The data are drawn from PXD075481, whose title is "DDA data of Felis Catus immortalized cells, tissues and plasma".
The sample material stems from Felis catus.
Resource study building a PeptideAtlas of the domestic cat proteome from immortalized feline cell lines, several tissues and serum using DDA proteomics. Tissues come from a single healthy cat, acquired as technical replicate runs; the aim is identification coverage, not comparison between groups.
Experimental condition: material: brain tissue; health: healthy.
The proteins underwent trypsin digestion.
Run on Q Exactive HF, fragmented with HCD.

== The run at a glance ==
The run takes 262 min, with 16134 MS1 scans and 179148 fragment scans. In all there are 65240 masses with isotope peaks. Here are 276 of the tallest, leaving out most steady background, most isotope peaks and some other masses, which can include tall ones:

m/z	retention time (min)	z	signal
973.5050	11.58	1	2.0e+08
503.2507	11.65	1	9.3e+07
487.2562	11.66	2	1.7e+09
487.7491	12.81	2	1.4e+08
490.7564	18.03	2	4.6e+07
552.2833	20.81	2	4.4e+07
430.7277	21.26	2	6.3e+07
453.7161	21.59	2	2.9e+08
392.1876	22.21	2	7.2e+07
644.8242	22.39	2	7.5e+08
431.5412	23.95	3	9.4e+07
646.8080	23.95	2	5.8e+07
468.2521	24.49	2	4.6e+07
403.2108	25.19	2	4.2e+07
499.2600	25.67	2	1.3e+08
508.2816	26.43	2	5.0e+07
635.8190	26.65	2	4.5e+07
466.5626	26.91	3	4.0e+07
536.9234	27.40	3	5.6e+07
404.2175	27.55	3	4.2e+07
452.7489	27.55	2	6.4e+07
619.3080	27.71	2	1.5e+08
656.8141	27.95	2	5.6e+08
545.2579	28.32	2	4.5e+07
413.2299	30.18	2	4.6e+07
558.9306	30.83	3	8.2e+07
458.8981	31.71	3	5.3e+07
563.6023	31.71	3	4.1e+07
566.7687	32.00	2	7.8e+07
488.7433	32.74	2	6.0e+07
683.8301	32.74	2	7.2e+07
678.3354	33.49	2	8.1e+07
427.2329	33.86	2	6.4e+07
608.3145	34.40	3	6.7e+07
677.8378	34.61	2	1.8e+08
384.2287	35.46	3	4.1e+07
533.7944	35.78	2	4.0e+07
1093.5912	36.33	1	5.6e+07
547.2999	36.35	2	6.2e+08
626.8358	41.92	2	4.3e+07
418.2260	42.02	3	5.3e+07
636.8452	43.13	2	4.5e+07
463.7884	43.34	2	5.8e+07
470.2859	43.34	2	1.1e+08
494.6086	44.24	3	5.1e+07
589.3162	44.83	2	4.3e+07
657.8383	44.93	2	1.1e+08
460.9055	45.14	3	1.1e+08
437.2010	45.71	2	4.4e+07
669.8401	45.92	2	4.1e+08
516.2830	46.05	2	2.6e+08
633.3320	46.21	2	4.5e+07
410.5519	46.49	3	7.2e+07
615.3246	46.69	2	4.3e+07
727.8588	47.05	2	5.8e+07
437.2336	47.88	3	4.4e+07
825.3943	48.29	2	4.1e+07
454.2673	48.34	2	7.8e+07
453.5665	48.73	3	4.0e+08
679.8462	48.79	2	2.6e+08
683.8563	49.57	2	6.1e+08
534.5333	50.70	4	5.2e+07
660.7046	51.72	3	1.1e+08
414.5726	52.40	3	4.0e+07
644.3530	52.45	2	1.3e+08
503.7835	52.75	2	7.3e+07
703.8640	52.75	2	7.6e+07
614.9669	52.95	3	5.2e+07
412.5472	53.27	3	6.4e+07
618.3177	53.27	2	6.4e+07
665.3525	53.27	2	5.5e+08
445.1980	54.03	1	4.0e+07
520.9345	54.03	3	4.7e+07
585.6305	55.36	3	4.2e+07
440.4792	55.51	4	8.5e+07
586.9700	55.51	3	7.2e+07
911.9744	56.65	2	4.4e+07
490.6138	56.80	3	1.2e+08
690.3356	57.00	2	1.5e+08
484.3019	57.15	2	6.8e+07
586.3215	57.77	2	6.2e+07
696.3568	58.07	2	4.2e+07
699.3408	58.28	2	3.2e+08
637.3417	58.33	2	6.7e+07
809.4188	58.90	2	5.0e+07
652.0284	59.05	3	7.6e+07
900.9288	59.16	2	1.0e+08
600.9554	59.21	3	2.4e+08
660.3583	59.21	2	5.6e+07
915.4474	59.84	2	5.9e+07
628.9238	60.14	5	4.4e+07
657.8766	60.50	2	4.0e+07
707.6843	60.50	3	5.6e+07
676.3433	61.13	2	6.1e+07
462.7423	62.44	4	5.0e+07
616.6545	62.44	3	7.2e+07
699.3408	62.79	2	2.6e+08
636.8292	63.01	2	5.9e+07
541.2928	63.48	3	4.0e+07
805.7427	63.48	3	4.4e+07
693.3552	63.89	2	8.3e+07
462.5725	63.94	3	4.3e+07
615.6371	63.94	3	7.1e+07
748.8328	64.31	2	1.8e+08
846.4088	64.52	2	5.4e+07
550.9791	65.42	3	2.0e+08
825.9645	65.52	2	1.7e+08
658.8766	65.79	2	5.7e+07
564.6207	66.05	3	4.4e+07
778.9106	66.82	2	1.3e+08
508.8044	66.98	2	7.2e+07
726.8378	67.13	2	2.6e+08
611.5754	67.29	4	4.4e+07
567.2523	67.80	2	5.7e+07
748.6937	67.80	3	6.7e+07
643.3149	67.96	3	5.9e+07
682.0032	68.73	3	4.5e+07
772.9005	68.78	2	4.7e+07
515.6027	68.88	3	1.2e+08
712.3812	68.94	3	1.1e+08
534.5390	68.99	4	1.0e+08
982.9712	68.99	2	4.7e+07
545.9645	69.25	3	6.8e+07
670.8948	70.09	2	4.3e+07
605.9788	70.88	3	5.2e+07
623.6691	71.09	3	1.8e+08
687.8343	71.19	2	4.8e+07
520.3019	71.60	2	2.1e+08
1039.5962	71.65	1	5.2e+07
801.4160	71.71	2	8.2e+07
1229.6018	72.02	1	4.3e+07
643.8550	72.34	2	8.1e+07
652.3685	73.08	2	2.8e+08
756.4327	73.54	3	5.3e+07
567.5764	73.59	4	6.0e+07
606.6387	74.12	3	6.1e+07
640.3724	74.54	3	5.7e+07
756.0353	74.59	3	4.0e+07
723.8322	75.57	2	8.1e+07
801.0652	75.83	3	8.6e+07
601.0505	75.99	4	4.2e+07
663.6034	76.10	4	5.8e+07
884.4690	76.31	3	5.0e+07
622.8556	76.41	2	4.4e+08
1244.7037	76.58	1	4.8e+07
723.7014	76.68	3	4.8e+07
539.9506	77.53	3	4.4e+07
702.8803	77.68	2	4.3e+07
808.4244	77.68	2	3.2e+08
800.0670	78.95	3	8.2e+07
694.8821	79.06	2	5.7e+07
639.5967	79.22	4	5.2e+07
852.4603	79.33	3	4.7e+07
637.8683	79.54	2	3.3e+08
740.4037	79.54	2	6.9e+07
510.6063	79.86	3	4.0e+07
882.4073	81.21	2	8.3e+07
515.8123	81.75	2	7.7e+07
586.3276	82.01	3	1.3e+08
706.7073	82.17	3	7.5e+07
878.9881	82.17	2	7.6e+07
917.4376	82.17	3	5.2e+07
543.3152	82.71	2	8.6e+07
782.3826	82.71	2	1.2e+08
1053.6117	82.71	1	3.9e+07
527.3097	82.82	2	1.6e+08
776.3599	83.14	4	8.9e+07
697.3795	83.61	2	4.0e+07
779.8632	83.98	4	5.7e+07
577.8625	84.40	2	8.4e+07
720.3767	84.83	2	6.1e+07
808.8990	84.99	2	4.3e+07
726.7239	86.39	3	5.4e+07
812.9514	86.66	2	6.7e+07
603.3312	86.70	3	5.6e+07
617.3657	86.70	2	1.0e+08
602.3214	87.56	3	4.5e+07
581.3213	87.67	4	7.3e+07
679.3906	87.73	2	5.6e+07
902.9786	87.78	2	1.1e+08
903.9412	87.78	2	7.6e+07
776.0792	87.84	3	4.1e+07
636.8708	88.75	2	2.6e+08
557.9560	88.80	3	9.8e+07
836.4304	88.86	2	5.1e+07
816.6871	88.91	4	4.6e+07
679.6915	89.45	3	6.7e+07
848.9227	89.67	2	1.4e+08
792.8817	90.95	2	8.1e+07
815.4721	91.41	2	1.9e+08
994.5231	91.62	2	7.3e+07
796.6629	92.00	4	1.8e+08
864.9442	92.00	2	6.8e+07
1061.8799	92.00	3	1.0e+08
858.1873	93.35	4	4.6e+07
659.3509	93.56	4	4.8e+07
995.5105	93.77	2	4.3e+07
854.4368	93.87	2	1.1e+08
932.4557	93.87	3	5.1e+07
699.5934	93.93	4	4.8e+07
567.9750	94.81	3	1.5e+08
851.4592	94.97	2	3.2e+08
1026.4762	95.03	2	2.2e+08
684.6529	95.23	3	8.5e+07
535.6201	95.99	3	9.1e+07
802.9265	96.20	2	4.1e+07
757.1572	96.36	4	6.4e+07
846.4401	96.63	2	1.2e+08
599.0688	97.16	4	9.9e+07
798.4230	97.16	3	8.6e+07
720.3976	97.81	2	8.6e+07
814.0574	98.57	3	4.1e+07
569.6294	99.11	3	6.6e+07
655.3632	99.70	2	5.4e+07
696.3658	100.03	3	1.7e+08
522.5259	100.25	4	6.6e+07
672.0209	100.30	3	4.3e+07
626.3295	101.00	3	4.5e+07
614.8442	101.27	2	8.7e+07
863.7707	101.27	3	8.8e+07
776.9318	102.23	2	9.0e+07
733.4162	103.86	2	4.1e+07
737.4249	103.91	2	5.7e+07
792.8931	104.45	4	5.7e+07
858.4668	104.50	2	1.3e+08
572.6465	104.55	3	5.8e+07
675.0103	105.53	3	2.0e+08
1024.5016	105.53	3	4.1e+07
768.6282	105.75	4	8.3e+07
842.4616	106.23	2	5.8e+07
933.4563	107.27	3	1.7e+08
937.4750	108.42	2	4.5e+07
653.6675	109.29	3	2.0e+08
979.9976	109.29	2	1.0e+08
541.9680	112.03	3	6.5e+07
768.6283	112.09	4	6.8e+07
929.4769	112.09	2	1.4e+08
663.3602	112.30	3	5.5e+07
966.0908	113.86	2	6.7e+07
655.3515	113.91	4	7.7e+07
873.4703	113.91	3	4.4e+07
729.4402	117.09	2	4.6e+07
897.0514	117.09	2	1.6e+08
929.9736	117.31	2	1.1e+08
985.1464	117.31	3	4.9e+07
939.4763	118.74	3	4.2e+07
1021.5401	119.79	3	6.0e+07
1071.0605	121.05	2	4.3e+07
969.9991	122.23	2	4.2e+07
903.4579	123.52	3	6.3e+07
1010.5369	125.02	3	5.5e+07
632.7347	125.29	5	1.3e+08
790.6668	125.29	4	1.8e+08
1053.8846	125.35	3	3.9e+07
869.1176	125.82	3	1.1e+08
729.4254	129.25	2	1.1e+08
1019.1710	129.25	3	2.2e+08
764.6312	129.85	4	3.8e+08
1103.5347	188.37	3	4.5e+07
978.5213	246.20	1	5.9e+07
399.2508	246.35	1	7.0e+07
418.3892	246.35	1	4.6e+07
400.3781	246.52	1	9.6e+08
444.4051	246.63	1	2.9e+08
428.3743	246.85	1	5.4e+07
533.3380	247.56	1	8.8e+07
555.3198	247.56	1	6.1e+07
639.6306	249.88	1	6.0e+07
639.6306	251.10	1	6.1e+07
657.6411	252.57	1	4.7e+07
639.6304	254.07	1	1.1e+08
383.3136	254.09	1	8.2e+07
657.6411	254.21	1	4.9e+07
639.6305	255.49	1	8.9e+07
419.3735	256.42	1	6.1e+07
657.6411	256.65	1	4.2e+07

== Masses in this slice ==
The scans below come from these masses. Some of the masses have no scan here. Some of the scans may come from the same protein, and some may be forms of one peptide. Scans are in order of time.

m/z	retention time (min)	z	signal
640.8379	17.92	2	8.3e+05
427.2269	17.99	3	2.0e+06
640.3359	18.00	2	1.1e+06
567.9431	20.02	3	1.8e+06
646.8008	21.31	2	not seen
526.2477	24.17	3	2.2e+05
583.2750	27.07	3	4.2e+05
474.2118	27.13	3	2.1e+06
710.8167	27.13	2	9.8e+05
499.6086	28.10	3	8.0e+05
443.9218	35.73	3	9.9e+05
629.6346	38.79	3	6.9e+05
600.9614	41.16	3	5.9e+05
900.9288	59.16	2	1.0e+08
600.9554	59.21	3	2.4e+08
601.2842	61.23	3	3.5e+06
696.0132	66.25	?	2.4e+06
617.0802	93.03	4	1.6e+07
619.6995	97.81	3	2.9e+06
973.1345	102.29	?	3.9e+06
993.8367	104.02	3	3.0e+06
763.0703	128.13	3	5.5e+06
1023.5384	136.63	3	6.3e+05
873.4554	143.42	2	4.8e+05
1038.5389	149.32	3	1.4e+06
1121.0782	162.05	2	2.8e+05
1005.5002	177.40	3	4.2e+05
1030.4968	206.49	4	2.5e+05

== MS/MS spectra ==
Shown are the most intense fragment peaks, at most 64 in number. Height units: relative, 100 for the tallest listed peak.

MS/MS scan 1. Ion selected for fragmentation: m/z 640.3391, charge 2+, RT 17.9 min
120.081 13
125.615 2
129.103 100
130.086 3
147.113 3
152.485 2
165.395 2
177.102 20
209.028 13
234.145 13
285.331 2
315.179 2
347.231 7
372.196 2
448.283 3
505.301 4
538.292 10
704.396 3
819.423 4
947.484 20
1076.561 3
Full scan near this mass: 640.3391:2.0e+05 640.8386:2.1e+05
Top candidate: GFKGADAQGTLSK, high, 99%
Source protein: Myelin basic protein (MBP, A0ABI7VTS4)
Fragment ions: [(147.113, "y1"), (234.145, "y2"), (347.231, "y3"), (448.283, "y4"), (505.301, "y5"), (704.396, "y7"), (819.423, "y8"), (947.484, "y10"), (538.292, "y11++"), (129.103, "y1-H2O"), (130.086, "y1-NH3"), (315.179, "b3-H2O"), (177.102, "a2"), (120.081, "imm F")]

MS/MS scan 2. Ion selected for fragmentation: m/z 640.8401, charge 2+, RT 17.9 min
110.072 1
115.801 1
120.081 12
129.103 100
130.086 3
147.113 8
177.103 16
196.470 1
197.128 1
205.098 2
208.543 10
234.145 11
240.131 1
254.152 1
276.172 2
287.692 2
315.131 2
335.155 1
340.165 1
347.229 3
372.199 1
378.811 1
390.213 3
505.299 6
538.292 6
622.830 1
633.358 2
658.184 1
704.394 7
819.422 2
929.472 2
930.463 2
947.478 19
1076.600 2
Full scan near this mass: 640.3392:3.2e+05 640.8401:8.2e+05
Top candidate: GFKGADAQGTLSK with an M+1 precursor, high, 99%
Source protein: Myelin basic protein (MBP, A0ABI7VTS4)
Fragment ions: [(147.113, "y1"), (234.145, "y2"), (347.229, "y3"), (505.299, "y5"), (633.358, "y6"), (704.394, "y7"), (819.422, "y8"), (947.478, "y10"), (538.292, "y11++"), (205.098, "b2"), (390.213, "b4"), (129.103, "y1-H2O"), (130.086, "y1-NH3"), (929.472, "y10-H2O"), (930.463, "y10-NH3"), (177.103, "a2"), (276.172, "internal-FK"), (315.131, "internal-DAQ"), (120.081, "imm F")]

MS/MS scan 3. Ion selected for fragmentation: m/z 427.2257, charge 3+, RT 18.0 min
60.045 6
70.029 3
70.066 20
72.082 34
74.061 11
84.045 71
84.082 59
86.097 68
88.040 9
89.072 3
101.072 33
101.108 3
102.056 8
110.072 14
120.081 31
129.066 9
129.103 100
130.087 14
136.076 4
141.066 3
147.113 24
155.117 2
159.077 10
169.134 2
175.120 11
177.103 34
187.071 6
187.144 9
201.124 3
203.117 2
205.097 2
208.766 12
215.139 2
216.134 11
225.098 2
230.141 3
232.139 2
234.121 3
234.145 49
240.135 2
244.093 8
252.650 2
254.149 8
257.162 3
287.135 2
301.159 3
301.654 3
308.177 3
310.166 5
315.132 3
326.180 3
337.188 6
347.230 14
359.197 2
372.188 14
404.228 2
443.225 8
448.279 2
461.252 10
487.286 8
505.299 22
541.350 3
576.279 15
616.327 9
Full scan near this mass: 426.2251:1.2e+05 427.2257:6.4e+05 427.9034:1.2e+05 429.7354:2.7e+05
The same neutral mass as scan 1, at another charge and at about the same time. Shared peaks include that scan's y1, y2, y3, y4 and y5.
Top candidate: GFKGADAQGTLSK, high, 99%
Source protein: Myelin basic protein (MBP, A0ABI7VTS4)
Fragment ions: [(147.113, "y1"), (74.061, "y1++"), (234.145, "y2"), (347.230, "y3"), (448.279, "y4"), (505.299, "y5"), (359.197, "y11+++"), (205.097, "b2"), (461.252, "b5"), (576.279, "b6"), (129.103, "y1-H2O"), (130.087, "y1-NH3"), (216.134, "y2-H2O"), (487.286, "y5-H2O"), (616.327, "y6-NH3"), (308.177, "y6-H2O++"), (177.103, "a2"), (244.093, "internal-GAD"), (257.162, "internal-KGA"), (287.135, "internal-QGT"), (315.132, "internal-DAQ"), (372.188, "internal-KGAD"), (404.228, "internal-FKGA"), (60.045, "imm S"), (84.045, "imm Q-NH3"), (84.082, "imm K-NH3"), (86.097, "imm L/I"), (88.040, "imm D"), (101.072, "imm Q"), (101.108, "imm K"), (120.081, "imm F")]

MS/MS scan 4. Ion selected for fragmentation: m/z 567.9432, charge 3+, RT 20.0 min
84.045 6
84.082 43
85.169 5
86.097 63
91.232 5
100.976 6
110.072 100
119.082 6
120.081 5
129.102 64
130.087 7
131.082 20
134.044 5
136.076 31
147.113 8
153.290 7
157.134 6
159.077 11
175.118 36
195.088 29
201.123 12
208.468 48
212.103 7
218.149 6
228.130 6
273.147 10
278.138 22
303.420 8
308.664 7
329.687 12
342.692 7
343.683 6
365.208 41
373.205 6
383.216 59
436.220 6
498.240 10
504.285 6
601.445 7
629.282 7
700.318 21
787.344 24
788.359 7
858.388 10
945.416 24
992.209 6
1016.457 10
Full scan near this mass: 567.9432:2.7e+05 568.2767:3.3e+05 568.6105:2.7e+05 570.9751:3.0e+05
Top candidate: HGSKYLASASAMDHAR, high, 99%
Source protein: Myelin basic protein (MBP, A0ABI7VTS4)
Fragment ions: [(175.118, "y1"), (383.216, "y3"), (498.240, "y4"), (629.282, "y5"), (700.318, "y6"), (787.344, "y7"), (858.388, "y8"), (945.416, "y9"), (1016.457, "y10"), (195.088, "b2"), (343.683, "b6++"), (278.138, "b5-H2O++"), (131.082, "internal-AS-CO"), (159.077, "internal-AS"), (436.220, "internal-GSKY"), (84.082, "imm K-NH3"), (86.097, "imm L/I"), (110.072, "imm H"), (136.076, "imm Y")]

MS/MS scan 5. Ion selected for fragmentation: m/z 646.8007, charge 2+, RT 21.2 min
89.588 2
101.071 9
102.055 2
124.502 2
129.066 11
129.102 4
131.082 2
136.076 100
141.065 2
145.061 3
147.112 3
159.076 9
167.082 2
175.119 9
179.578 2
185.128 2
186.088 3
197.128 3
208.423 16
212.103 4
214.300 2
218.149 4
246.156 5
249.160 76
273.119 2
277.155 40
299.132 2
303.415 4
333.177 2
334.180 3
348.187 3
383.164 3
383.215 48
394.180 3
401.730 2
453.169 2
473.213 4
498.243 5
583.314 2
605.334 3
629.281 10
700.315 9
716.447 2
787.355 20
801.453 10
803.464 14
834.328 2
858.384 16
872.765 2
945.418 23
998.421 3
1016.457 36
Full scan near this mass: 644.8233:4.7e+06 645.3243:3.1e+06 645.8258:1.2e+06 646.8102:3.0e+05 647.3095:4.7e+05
Relative to scan 4, this peptide measures about 409.22 Da lighter. Recurring here: scan 4's y3, y4, y5, y6, y7, y8, y9 and y10.
Top candidate: YLASASAMDHAR, high, 99%
Source protein: Myelin basic protein (MBP, A0ABI7VTS4)
Fragment ions: [(175.119, "y1"), (246.156, "y2"), (383.215, "y3"), (498.243, "y4"), (629.281, "y5"), (700.315, "y6"), (787.355, "y7"), (394.180, "y7++"), (858.384, "y8"), (945.418, "y9"), (473.213, "y9++"), (1016.457, "y10"), (277.155, "b2"), (348.187, "b3"), (249.160, "a2"), (131.082, "internal-AS-CO"), (141.065, "internal-AS-H2O"), (159.076, "internal-AS"), (185.128, "internal-LA"), (136.076, "imm Y")]

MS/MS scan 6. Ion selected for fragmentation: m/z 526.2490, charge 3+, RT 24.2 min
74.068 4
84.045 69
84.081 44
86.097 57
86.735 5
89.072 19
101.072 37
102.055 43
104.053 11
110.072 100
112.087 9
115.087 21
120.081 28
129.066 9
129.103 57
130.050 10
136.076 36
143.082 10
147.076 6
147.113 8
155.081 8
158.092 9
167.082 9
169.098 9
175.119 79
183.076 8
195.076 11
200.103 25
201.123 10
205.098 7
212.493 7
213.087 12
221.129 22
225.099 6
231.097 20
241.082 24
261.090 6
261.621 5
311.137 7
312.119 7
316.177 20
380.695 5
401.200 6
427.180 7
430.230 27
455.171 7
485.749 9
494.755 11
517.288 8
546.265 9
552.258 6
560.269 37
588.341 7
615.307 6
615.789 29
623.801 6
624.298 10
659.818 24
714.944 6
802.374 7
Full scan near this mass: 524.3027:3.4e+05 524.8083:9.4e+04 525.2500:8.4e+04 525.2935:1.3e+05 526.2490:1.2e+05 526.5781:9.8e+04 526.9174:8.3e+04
Top candidate: EEAQMEVEHYRR, high, 99%
Source protein: V-type proton ATPase subunit G (ATP6V1G2, A0ABI7ZCS3)
Fragment ions: [(175.119, "y1"), (316.177, "y4++"), (380.695, "y5++"), (430.230, "y6++"), (494.755, "y7++"), (560.269, "y8++"), (624.298, "y9++"), (659.818, "y10++"), (158.092, "y1-NH3"), (485.749, "y7-H2O++"), (615.789, "y9-NH3++"), (241.082, "b2-H2O"), (312.119, "b3-H2O"), (102.055, "a1"), (231.097, "a2"), (200.103, "internal-AQ"), (261.090, "internal-ME"), (84.045, "imm E-H2O"), (101.072, "imm Q"), (104.053, "imm M"), (110.072, "imm H"), (112.087, "imm R-NH3"), (136.076, "imm Y")]

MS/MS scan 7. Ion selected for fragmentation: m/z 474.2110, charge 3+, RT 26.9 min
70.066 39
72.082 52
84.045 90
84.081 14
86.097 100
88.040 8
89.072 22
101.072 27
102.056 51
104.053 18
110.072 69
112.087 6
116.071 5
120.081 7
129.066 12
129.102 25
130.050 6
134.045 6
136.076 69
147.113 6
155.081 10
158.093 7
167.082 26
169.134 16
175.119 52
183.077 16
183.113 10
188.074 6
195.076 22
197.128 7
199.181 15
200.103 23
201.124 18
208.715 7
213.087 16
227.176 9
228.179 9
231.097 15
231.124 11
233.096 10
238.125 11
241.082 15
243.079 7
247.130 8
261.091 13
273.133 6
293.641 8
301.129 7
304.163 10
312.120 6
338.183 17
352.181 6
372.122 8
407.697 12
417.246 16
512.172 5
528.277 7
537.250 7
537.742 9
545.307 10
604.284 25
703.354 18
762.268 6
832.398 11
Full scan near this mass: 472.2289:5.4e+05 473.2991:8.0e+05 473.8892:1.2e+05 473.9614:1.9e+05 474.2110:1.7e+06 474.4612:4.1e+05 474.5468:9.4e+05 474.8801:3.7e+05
Relative to scan 6, this peptide measures about 156.11 Da lighter. The peaks in common include that scan's y1. Moved by the same mass, divided by the ion's charge: scan 6's y4++ to 238.125 (y3++ here), y6++ to 352.181 (y5++ here).
Top candidate: EEAQMEVEHYR, high, 99%
Source protein: V-type proton ATPase subunit G (ATP6V1G2, A0ABI7ZCS3)
Fragment ions: [(175.119, "y1"), (338.183, "y2"), (238.125, "y3++"), (604.284, "y4"), (703.354, "y5"), (352.181, "y5++"), (832.398, "y6"), (158.093, "y1-NH3"), (293.641, "y4-H2O++"), (407.697, "y6-H2O++"), (537.250, "y8-H2O++"), (537.742, "y8-NH3++"), (241.082, "b2-H2O"), (312.120, "b3-H2O"), (102.056, "a1"), (231.097, "a2"), (200.103, "internal-AQ"), (233.096, "internal-ME-CO"), (243.079, "internal-ME-H2O"), (261.091, "internal-ME"), (273.133, "internal-HY-CO"), (301.129, "internal-HY"), (72.082, "imm V"), (84.045, "imm E-H2O"), (101.072, "imm Q"), (104.053, "imm M"), (110.072, "imm H"), (112.087, "imm R-NH3"), (136.076, "imm Y")]

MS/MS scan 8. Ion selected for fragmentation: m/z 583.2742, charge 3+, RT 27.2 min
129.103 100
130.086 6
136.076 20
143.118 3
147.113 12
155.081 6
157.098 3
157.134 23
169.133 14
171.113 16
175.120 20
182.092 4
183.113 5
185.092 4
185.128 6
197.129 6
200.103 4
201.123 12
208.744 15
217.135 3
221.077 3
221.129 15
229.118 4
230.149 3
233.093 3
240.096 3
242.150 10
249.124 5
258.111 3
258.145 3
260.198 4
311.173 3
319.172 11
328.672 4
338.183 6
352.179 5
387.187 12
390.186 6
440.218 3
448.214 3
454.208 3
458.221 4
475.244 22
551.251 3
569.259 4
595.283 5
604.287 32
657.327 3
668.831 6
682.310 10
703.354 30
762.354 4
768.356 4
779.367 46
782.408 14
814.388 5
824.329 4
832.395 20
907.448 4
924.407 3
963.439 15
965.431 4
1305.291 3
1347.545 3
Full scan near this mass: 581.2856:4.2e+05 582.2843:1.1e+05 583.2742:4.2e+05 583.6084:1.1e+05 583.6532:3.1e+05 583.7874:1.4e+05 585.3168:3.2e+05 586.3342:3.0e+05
Relative to scan 7, the neutral mass is about 327.19 Da heavier. Recurring here: scan 7's y1, y2, y4, y5, y5++ and y6.
Top candidate: QAKEEAQMEVEHYR, high, 99%
Source protein: V-type proton ATPase subunit G (ATP6V1G2, A0ABI7ZCS3)
Fragment ions: [(175.120, "y1"), (338.183, "y2"), (475.244, "y3"), (604.287, "y4"), (703.354, "y5"), (352.179, "y5++"), (832.395, "y6"), (963.439, "y7"), (200.103, "b2"), (657.327, "b6"), (458.221, "y3-NH3"), (814.388, "y6-H2O"), (182.092, "b2-H2O"), (311.173, "b3-NH3"), (440.218, "b4-NH3"), (569.259, "b5-NH3"), (768.356, "b7-NH3"), (387.187, "internal-KEE"), (136.076, "imm Y")]

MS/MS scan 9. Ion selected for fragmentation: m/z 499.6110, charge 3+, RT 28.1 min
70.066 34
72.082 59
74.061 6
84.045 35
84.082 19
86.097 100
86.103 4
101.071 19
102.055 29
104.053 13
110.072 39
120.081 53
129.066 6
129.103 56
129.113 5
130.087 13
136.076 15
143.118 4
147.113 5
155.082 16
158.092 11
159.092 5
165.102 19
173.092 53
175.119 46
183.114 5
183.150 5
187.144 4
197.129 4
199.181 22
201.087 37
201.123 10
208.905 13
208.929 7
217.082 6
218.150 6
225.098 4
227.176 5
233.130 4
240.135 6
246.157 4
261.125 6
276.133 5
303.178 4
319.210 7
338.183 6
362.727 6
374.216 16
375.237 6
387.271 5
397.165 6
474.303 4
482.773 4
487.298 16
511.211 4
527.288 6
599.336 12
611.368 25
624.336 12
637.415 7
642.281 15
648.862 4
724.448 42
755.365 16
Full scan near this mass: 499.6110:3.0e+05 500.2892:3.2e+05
Top candidate: AEVTDEKLHVTVR, high, 99%
Source protein: Protein kinase C (PRKCA, A0ABI7X0T1)
Fragment ions: [(175.119, "y1"), (375.237, "y3"), (474.303, "y4"), (611.368, "y5"), (724.448, "y6"), (362.727, "y6++"), (599.336, "y10++"), (648.862, "y11++"), (201.087, "b2"), (158.092, "y1-NH3"), (755.365, "b7-H2O"), (173.092, "a2"), (183.114, "internal-VT-H2O"), (201.123, "internal-VT"), (217.082, "internal-TD"), (338.183, "internal-HVT"), (72.082, "imm V"), (74.061, "imm T"), (84.045, "imm E-H2O"), (84.082, "imm K-NH3"), (86.097, "imm L/I"), (102.055, "imm E"), (110.072, "imm H"), (129.113, "imm R")]

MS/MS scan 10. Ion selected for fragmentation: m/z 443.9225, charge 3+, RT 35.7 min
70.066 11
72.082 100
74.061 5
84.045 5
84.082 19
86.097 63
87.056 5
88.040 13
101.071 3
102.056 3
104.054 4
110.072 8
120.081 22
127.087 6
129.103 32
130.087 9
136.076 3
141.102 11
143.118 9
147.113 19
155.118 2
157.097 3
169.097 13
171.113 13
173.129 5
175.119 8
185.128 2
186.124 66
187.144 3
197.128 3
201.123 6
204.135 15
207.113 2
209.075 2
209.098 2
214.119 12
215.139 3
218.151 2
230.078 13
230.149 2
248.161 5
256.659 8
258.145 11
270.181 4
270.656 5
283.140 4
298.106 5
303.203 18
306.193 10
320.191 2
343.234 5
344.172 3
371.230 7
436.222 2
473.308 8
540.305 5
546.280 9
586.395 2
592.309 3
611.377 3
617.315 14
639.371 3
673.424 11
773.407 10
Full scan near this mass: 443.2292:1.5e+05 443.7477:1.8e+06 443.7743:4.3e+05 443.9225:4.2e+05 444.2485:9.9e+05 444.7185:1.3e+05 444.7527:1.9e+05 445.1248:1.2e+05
Top candidate: HRVFVVGVGMTK, high, 99%
Source protein: Sterol carrier protein 2 (SCP2, A0ABI7ZBT2)
Fragment ions: [(147.113, "y1"), (74.061, "y1++"), (248.161, "y2"), (436.222, "y4"), (592.309, "y6"), (540.305, "b4"), (270.656, "b4++"), (639.371, "b5"), (320.191, "b5++"), (129.103, "y1-H2O"), (130.087, "y1-NH3"), (230.149, "y2-H2O"), (611.377, "a5"), (72.082, "imm V"), (84.082, "imm K-NH3"), (104.054, "imm M"), (110.072, "imm H"), (120.081, "imm F")]
Probable second peptide in the scan: NVSIGIVGK/2 at m/z 443.77, with y2 204.135, b2 214.119, y3 303.203, y5 473.308, y6 586.395, y7 673.424

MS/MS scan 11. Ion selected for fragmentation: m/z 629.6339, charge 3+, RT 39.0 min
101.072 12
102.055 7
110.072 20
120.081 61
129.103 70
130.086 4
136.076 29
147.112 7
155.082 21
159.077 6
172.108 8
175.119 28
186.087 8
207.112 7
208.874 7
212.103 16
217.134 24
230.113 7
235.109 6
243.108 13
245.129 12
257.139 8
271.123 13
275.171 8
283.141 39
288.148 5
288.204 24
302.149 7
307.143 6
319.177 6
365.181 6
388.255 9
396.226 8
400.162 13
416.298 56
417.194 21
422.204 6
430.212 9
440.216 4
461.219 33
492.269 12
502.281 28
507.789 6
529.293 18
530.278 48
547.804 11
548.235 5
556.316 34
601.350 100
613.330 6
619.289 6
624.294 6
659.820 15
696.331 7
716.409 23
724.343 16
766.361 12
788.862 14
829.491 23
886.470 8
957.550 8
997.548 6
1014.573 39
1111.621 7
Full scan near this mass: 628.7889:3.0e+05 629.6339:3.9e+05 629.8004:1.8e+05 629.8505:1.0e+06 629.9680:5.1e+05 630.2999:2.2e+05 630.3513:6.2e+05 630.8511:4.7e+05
Top candidate: (pyro)-QAKEEAQMEVEHYRR, fairly high, 90%
Source protein: V-type proton ATPase subunit G (ATP6V1G2, A0ABI7ZCS3)
Fragment ions: [(175.119, "y1"), (659.820, "y10++"), (724.343, "y11++"), (788.862, "y12++"), (440.216, "b4"), (613.330, "y4-H2O"), (422.204, "b4-H2O"), (155.082, "a2"), (101.072, "imm Q"), (102.055, "imm E"), (110.072, "imm H"), (136.076, "imm Y")]
Probable second peptide in the scan: FPGQLNADLRK/2 at m/z 629.85, with y1 147.112, b2 245.129, b3 302.149, y3 416.298, b4 430.212, y6 716.409, y7 829.491, y8 957.550, y9 1014.573, y10 1111.621

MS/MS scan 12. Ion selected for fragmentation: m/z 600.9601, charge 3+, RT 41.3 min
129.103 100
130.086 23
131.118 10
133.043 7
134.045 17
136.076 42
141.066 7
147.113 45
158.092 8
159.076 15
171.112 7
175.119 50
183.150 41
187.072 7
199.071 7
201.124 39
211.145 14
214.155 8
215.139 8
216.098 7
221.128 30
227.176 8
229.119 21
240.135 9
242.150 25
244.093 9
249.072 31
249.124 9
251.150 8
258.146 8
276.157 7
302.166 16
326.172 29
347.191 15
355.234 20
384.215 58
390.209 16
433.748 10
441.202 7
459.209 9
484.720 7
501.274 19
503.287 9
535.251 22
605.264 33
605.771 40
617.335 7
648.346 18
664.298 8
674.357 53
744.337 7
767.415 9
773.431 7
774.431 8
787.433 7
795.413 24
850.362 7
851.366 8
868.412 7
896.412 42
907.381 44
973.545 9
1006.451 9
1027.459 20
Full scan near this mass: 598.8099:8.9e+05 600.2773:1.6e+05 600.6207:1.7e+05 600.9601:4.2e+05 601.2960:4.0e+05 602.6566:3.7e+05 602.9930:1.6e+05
Top candidate: RKTDFFVGGEEGMAEK, high, 99%
Source protein: Nuclear migration protein nudC (NUDC, A0ABI8A7A7)
Fragment ions: [(147.113, "y1"), (276.157, "y2"), (347.191, "y3"), (535.251, "y5"), (664.298, "y6"), (850.362, "y8"), (907.381, "y9"), (1006.451, "y10"), (501.274, "b4"), (648.346, "b5"), (795.413, "b6"), (129.103, "y1-H2O"), (130.086, "y1-NH3"), (258.146, "y2-H2O"), (767.415, "a6"), (244.093, "internal-GGE"), (851.366, "y8 isotope")]
Probable second peptide in the scan: RSYVSSSEMVGGGLASGR/3 at m/z 600.63, with y1 175.119, y4 390.209, y7 617.335, y8 674.357, y9 773.431, b8 896.412

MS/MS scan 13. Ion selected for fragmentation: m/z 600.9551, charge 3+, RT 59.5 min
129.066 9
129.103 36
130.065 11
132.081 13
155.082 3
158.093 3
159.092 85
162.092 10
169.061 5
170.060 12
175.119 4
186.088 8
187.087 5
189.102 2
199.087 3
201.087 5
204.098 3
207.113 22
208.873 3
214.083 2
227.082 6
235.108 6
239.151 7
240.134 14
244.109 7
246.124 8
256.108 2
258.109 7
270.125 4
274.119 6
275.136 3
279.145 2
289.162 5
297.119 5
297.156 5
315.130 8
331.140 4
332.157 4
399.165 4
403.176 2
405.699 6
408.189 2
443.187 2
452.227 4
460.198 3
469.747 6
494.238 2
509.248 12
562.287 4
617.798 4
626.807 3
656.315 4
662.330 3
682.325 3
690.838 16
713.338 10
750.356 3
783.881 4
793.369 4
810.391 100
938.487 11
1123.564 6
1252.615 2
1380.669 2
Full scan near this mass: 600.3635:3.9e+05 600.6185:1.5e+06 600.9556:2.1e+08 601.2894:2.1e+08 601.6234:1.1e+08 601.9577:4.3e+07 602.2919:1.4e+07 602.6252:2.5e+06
Top candidate: FSWGAEGQKPGFGYGGR, high, 99%
Source protein: Myelin basic protein (MBP, A0ABI7VTS4)
Fragment ions: [(175.119, "y1"), (289.162, "y3"), (452.227, "y4"), (509.248, "y5"), (656.315, "y6"), (713.338, "y7"), (810.391, "y8"), (405.699, "y8++"), (938.487, "y9"), (469.747, "y9++"), (1123.564, "y11"), (562.287, "y11++"), (1252.615, "y12"), (626.807, "y12++"), (662.330, "y13++"), (1380.669, "y14"), (690.838, "y14++"), (783.881, "y15++"), (235.108, "b2"), (158.093, "y1-NH3"), (793.369, "y8-NH3"), (617.798, "y12-H2O++"), (682.325, "y14-NH3++"), (403.176, "b3-H2O"), (460.198, "b4-H2O"), (207.113, "a2"), (129.066, "internal-GA"), (155.082, "internal-PG"), (186.088, "internal-GQ"), (201.087, "internal-AE"), (244.109, "internal-WG"), (246.124, "internal-SW-CO"), (256.108, "internal-SW-H2O"), (258.109, "internal-GAE"), (274.119, "internal-SW"), (297.119, "internal-EGQ-H2O"), (315.130, "internal-EGQ"), (331.140, "internal-SWG"), (159.092, "imm W")]

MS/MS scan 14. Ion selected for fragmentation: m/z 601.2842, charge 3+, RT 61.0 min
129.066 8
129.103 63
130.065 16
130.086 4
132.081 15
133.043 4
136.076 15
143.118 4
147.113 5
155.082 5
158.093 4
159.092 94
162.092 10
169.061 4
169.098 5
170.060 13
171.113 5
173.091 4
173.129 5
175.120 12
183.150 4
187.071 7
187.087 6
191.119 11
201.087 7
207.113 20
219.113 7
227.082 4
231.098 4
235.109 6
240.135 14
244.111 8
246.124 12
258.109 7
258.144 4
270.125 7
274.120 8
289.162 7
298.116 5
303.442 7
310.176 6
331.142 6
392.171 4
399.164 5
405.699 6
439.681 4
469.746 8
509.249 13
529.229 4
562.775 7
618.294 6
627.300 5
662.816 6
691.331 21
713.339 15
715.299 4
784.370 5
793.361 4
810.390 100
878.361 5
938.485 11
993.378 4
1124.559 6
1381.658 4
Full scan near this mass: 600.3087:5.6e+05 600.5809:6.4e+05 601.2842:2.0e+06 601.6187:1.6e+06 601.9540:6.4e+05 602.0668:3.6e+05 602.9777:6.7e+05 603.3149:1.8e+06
Against scan 13, this peptide measures about 0.99 Da heavier. Shared peaks include that scan's y1, y3, y5, y7, y8, y8++, y9 and y9++. Shifted by that mass, divided by the ion's charge: scan 13's y11 to 1124.559, y11++ to 562.775, y12++ to 627.300, y13++ to 662.816, y14 to 1381.658.
Top candidate: FSWGAEGQ(deam)KPGFGYGGR, fairly high, 95%
Source protein: Myelin basic protein (MBP, A0ABI7VTS4)
Fragment ions: [(175.120, "y1"), (289.162, "y3"), (509.249, "y5"), (713.339, "y7"), (810.390, "y8"), (405.699, "y8++"), (938.485, "y9"), (469.746, "y9++"), (1124.559, "y11"), (562.775, "y11++"), (627.300, "y12++"), (662.816, "y13++"), (1381.658, "y14"), (691.331, "y14++"), (784.370, "y15++"), (235.109, "b2"), (158.093, "y1-NH3"), (793.361, "y8-NH3"), (618.294, "y12-H2O++"), (207.113, "a2"), (129.066, "internal-GA"), (155.082, "internal-PG"), (169.061, "internal-EG-H2O"), (173.091, "internal-AE-CO"), (187.071, "internal-EG"), (201.087, "internal-AE"), (246.124, "internal-SW-CO"), (258.109, "internal-GAE"), (258.144, "internal-Q(deam)K"), (274.120, "internal-SW"), (331.142, "internal-SWG"), (136.076, "imm Y"), (159.092, "imm W")]

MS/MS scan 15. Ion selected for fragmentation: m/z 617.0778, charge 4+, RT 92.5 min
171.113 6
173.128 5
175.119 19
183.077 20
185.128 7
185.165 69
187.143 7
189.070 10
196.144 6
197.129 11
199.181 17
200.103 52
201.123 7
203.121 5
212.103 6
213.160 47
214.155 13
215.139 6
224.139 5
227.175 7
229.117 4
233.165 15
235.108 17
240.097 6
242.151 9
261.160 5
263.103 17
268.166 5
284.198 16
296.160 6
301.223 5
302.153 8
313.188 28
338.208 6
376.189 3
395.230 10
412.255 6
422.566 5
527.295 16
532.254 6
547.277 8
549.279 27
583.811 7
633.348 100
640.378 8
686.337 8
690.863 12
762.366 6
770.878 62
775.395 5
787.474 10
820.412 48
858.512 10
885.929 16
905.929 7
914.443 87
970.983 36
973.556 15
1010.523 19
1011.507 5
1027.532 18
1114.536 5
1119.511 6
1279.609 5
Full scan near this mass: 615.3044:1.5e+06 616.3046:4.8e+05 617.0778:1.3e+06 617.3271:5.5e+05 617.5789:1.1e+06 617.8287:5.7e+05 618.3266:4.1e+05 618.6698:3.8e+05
Top candidate: VLAQLLGMVC(cam)DVRPQVHPNYR, high, 99%
Source protein: V-type proton ATPase subunit G (ATP6V1G2, A0ABI7ZCS3)
Fragment ions: [(175.119, "y1"), (549.279, "y4"), (686.337, "y5"), (1010.523, "y8"), (583.811, "y9++"), (633.348, "y10++"), (422.566, "y10+++"), (690.863, "y11++"), (770.878, "y12++"), (820.412, "y13++"), (547.277, "y13+++"), (885.929, "y14++"), (914.443, "y15++"), (970.983, "y16++"), (1027.532, "y17++"), (213.160, "b2"), (284.198, "b3"), (412.255, "b4"), (532.254, "y4-NH3"), (762.366, "y12-NH3++"), (905.929, "y15-NH3++"), (395.230, "b4-NH3"), (185.165, "a2"), (171.113, "internal-LG"), (185.128, "internal-LA"), (189.070, "internal-GM"), (199.181, "internal-LL-CO"), (200.103, "internal-AQ"), (212.103, "internal-PN"), (214.155, "internal-QL-CO"), (227.175, "internal-LL"), (242.151, "internal-QL"), (302.153, "internal-LGM"), (313.188, "internal-LAQ")]

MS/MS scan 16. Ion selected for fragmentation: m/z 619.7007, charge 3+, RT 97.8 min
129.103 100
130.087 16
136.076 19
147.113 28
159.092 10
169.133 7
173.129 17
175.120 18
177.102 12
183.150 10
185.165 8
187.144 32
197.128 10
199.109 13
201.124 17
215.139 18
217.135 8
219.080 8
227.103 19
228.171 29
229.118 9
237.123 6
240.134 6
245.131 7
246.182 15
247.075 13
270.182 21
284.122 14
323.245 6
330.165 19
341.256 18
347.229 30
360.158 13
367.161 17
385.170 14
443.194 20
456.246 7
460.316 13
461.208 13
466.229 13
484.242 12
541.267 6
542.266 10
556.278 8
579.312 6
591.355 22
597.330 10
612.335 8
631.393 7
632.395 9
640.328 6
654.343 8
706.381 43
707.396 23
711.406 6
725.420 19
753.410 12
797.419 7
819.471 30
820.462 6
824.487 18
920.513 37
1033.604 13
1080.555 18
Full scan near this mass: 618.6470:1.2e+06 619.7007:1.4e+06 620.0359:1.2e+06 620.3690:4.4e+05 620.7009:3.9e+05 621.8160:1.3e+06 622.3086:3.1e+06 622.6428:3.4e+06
Top candidate: VKIPEGTVLTLDMLTVK, high, 99%
Source protein: AFP-like domain-containing protein (NANS, A0ABI7WSV0)
Fragment ions: [(147.113, "y1"), (246.182, "y2"), (347.229, "y3"), (460.316, "y4"), (591.355, "y5"), (706.381, "y6"), (819.471, "y7"), (920.513, "y8"), (1033.604, "y9"), (228.171, "b2"), (341.256, "b3"), (725.420, "b7"), (824.487, "b8"), (129.103, "y1-H2O"), (130.087, "y1-NH3"), (323.245, "b3-H2O"), (284.122, "internal-PEG"), (330.165, "internal-TLD"), (360.158, "internal-LDM"), (385.170, "internal-PEGT"), (461.208, "internal-TLDM"), (484.242, "internal-PEGTV")]

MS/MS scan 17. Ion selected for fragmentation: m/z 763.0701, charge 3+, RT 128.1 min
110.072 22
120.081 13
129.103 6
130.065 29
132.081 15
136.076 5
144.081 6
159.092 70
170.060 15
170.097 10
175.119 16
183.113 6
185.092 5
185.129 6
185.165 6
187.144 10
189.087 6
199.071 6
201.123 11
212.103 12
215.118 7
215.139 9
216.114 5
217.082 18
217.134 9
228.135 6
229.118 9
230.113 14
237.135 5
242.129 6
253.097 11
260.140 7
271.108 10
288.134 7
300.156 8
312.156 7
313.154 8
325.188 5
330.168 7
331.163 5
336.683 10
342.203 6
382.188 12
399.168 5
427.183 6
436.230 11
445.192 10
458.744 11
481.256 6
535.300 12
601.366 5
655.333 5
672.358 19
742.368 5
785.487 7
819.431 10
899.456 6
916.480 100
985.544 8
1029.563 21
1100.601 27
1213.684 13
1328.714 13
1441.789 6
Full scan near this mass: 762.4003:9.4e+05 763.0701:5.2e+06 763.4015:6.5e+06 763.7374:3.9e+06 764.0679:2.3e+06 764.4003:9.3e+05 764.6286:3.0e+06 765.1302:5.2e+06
Top candidate: WTQTLSELDLALPFHVNFR, high, 99%
Source protein: Nuclear migration protein nudC (NUDC, A0ABI8A7A7)
Fragment ions: [(175.119, "y1"), (436.230, "y3"), (535.300, "y4"), (672.358, "y5"), (336.683, "y5++"), (819.431, "y6"), (916.480, "y7"), (458.744, "y7++"), (1029.563, "y8"), (1100.601, "y9"), (1213.684, "y10"), (1328.714, "y11"), (1441.789, "y12"), (288.134, "b2"), (655.333, "y5-NH3"), (899.456, "y7-NH3"), (399.168, "b3-NH3"), (260.140, "a2"), (183.113, "internal-LS-H2O"), (185.129, "internal-LA"), (187.144, "internal-TL-CO"), (189.087, "internal-SE-CO"), (199.071, "internal-SE-H2O"), (201.123, "internal-LS"), (212.103, "internal-TQ-H2O"), (215.139, "internal-TL"), (217.082, "internal-SE"), (229.118, "internal-LD"), (230.113, "internal-TQ"), (237.135, "internal-HV"), (300.156, "internal-DLA"), (312.156, "internal-LSE-H2O"), (313.154, "internal-TQT-H2O"), (330.168, "internal-LSE"), (331.163, "internal-TQT"), (342.203, "internal-LDL"), (382.188, "internal-PFH"), (445.192, "internal-SELD"), (481.256, "internal-PFHV"), (742.368, "internal-PFHVNF"), (110.072, "imm H"), (120.081, "imm F"), (159.092, "imm W")]

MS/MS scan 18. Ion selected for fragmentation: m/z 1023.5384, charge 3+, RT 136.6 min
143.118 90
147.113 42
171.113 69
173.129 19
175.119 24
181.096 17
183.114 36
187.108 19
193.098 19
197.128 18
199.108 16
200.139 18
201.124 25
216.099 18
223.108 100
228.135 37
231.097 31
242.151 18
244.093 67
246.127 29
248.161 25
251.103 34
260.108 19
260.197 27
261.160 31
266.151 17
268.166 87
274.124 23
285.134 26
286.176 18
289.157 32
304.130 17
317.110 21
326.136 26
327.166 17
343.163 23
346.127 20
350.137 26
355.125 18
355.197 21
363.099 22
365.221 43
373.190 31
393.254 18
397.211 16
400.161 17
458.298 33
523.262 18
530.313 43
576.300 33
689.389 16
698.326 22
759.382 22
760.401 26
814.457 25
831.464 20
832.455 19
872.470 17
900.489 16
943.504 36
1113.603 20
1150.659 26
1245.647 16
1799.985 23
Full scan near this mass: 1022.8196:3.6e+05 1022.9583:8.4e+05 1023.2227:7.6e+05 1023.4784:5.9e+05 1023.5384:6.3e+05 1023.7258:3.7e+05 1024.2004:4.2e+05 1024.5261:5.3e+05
Top candidate: ATLVC(cam)LVSDFYPSGLTVAWKEDGTPITK, low, 60%
Source protein: a variant or close relative of Ig lambda variable (A0A291NHB0), if the peptide is right
Fragment ions: [(147.113, "y1"), (248.161, "y2"), (458.298, "y4"), (1245.647, "y11"), (900.489, "y17++"), (286.176, "b3"), (268.166, "b3-H2O")]

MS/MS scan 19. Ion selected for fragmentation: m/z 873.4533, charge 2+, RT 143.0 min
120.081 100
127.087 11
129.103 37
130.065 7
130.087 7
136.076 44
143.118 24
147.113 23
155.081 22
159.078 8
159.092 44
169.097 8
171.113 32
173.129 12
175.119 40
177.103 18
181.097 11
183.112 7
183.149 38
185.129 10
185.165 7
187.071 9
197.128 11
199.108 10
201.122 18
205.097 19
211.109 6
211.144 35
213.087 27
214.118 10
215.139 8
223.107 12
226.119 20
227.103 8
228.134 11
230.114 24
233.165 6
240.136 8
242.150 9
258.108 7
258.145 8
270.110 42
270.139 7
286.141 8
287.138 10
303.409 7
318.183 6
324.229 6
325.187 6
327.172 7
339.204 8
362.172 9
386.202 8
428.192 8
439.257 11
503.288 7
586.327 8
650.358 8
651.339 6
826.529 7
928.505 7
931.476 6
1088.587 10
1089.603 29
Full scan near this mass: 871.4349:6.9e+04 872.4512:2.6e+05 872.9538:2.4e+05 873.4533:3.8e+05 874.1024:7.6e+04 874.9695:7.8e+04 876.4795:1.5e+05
Top candidate: unidentified

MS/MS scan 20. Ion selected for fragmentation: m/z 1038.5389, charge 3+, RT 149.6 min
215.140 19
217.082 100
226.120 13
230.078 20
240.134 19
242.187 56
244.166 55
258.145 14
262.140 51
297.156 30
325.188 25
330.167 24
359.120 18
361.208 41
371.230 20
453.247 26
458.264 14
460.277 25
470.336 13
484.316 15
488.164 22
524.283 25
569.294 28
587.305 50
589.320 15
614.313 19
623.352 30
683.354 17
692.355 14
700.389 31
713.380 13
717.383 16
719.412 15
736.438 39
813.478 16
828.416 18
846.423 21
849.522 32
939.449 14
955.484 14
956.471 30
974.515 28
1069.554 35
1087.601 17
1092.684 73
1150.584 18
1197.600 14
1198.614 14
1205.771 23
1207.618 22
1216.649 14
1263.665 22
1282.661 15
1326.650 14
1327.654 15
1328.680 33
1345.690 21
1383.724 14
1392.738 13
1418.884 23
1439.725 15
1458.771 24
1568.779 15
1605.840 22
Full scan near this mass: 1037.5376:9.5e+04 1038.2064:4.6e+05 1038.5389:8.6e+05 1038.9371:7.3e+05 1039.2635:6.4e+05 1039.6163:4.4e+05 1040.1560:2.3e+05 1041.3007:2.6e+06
Top candidate: unidentified
A peptide near this m/z would explain some peaks: NDEELNKLLGGVTIAQGGVLPNIQAVLLPK/3 at m/z 1038.61, with b2 230.078, y2 244.166, b3 359.120, y4 470.336, b4 488.164, b8 956.471, b9 1069.554, y10 1092.684, b12 1282.661

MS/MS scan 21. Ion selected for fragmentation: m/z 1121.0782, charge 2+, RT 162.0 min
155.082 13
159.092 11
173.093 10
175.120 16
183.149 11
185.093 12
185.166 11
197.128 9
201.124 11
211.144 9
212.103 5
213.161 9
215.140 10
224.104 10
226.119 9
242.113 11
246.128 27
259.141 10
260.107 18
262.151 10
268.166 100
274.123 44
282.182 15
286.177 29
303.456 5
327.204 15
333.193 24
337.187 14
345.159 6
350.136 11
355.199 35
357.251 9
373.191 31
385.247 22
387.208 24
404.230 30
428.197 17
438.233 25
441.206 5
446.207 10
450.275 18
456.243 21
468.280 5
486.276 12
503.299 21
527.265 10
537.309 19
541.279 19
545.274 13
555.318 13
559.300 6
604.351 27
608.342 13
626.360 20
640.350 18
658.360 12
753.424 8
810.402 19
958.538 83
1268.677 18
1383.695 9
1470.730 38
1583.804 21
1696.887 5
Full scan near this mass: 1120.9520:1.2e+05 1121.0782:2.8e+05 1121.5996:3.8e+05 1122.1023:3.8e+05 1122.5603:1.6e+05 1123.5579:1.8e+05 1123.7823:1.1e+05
Top candidate: ATLVC(cam)LISDFYPSGLTVAWK, high, 99%
Source protein: Ig lambda variable (A0A291NHB0)
Fragment ions: [(333.193, "y2"), (404.230, "y3"), (503.299, "y4"), (604.351, "y5"), (958.538, "y9"), (1268.677, "y11"), (1383.695, "y12"), (1470.730, "y13"), (1583.804, "y14"), (1696.887, "y15"), (173.093, "b2"), (286.177, "b3"), (385.247, "b4"), (545.274, "b5"), (658.360, "b6"), (387.208, "y3-NH3"), (486.276, "y4-NH3"), (155.082, "b2-H2O"), (268.166, "b3-H2O"), (527.265, "b5-H2O"), (640.350, "b6-H2O"), (357.251, "a4"), (185.093, "internal-PS"), (185.166, "internal-LV-CO"), (197.128, "internal-TL-H2O"), (201.124, "internal-IS"), (213.161, "internal-LV"), (215.140, "internal-TL"), (224.104, "internal-PSG-H2O"), (242.113, "internal-PSG"), (246.128, "internal-C(cam)L-CO"), (260.107, "internal-VC(cam)"), (274.123, "internal-C(cam)L"), (350.136, "internal-SDF"), (355.199, "internal-PSGL"), (373.191, "internal-LVC(cam)"), (456.243, "internal-PSGLT"), (555.318, "internal-PSGLTV"), (159.092, "imm W")]

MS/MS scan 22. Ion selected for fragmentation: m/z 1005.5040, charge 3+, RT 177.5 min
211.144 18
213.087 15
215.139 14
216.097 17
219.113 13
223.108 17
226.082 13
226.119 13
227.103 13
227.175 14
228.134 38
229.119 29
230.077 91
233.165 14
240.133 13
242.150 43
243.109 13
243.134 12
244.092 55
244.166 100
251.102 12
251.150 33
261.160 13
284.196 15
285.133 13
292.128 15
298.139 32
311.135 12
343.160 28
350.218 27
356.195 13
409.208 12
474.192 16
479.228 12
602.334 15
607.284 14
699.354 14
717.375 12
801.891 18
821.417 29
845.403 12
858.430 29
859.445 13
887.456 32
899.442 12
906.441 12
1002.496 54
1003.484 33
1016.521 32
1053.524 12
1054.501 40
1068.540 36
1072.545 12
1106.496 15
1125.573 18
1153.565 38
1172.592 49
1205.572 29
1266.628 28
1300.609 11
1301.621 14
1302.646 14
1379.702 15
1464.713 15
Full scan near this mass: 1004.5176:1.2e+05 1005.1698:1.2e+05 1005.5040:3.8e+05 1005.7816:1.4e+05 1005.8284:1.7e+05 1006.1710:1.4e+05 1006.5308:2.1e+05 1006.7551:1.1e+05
Top candidate: EAQKELEALIQNLDNVVEDC(cam)MLVDPK with an M+1 precursor, very low, 35%; EAQKELEALIQN(deam)LDNVVEDC(cam)MLVDPK, very low, 10%; EAQKELEALIQNLDN(deam)VVEDC(cam)MLVDPK, very low, 5%
Either deamidation, or the instrument picked a heavier isotope.
Source protein: Vigilin (HDLBP, A0ABI7XHM9), if the peptide is right
Fragment ions (best match): [(244.166, "y2"), (1106.496, "y9"), (1205.572, "y10"), (699.354, "b6"), (899.442, "b8"), (845.403, "y7-NH3"), (311.135, "b3-H2O"), (285.133, "b5-NH3++")]

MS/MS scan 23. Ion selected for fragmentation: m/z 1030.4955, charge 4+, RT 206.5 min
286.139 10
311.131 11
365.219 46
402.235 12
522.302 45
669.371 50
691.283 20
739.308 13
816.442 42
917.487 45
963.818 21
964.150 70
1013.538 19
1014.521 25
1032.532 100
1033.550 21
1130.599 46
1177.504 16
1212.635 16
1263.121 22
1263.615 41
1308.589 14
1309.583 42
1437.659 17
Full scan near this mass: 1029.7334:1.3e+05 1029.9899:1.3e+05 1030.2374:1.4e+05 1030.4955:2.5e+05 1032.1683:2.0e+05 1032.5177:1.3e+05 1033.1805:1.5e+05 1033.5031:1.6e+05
Top candidate: GGEQEEERFDGMLLAM(ox)AQQHEGGVQELVNTFFSFLR with an M+3 precursor, low, 40%; GGEQEEERFDGM(ox)LLAMAQQHEGGVQELVNTFFSFLR with an M+3 precursor, very low, 15%
Same sequence; the site is what is uncertain.
Source protein: Nuclear migration protein nudC (NUDC, A0ABI8A7A7), if the peptide is right
Fragment ions (best match): [(522.302, "y4"), (669.371, "y5"), (816.442, "y6"), (917.487, "y7"), (1130.599, "y9"), (1263.121, "y22++"), (1308.589, "b24++"), (1263.615, "y22++ isotope")]

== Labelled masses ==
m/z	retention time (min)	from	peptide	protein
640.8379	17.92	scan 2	GFKGADAQGTLSK with an M+1 precursor	MBP
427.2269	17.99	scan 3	GFKGADAQGTLSK	MBP
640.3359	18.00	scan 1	GFKGADAQGTLSK	MBP
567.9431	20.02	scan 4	HGSKYLASASAMDHAR	MBP
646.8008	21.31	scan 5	YLASASAMDHAR	MBP
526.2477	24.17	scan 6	EEAQMEVEHYRR	ATP6V1G2
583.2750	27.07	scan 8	QAKEEAQMEVEHYR	ATP6V1G2
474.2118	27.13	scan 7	EEAQMEVEHYR	ATP6V1G2
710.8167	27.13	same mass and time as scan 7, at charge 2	EEAQMEVEHYR	ATP6V1G2
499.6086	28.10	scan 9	AEVTDEKLHVTVR	PRKCA
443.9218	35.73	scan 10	HRVFVVGVGMTK	SCP2
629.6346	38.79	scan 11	(pyro)-QAKEEAQMEVEHYRR	ATP6V1G2
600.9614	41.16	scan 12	RKTDFFVGGEEGMAEK	NUDC
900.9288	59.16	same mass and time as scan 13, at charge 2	FSWGAEGQKPGFGYGGR	MBP
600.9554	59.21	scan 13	FSWGAEGQKPGFGYGGR	MBP
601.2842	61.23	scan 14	FSWGAEGQ(deam)KPGFGYGGR	MBP
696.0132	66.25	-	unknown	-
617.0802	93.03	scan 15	VLAQLLGMVC(cam)DVRPQVHPNYR	ATP6V1G2
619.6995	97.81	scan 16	VKIPEGTVLTLDMLTVK	NANS
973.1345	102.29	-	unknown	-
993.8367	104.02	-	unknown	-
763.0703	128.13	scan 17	WTQTLSELDLALPFHVNFR	NUDC
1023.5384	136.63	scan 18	ATLVC(cam)LVSDFYPSGLTVAWKEDGTPITK (uncertain)	a variant or close relative of Ig lambda variable (A0A291NHB0), if the peptide is right
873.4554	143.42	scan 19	unknown	-
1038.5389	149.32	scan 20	unknown	-
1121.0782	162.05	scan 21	ATLVC(cam)LISDFYPSGLTVAWK	Ig lambda variable (A0A291NHB0)
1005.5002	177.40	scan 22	EAQKELEALIQNLDNVVEDC(cam)MLVDPK with an M+1 precursor (only a guess)	HDLBP, if the peptide is right
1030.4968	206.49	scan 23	GGEQEEERFDGMLLAM(ox)AQQHEGGVQELVNTFFSFLR with an M+3 precursor (only a guess)	NUDC, if the peptide is right

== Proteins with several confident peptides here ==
- Scans 1, 2, 3, 4, 5, 13 and 14: 4 peptides of Myelin basic protein (MBP, A0ABI7VTS4). These scans cover residues 305-320, 436-452 and 458-470 of its 507 residues.
- Scans 6, 7, 8, 11 and 15: 5 peptides of V-type proton ATPase subunit G (ATP6V1G2, A0ABI7ZCS3). These scans cover residues 75-89 and 135-155 of its 158 residues.
- Scans 12 and 17: 2 peptides of Nuclear migration protein nudC (NUDC, A0ABI8A7A7). These scans cover residues 38-53 and 175-193 of its 332 residues. Scan 23 may belong here too.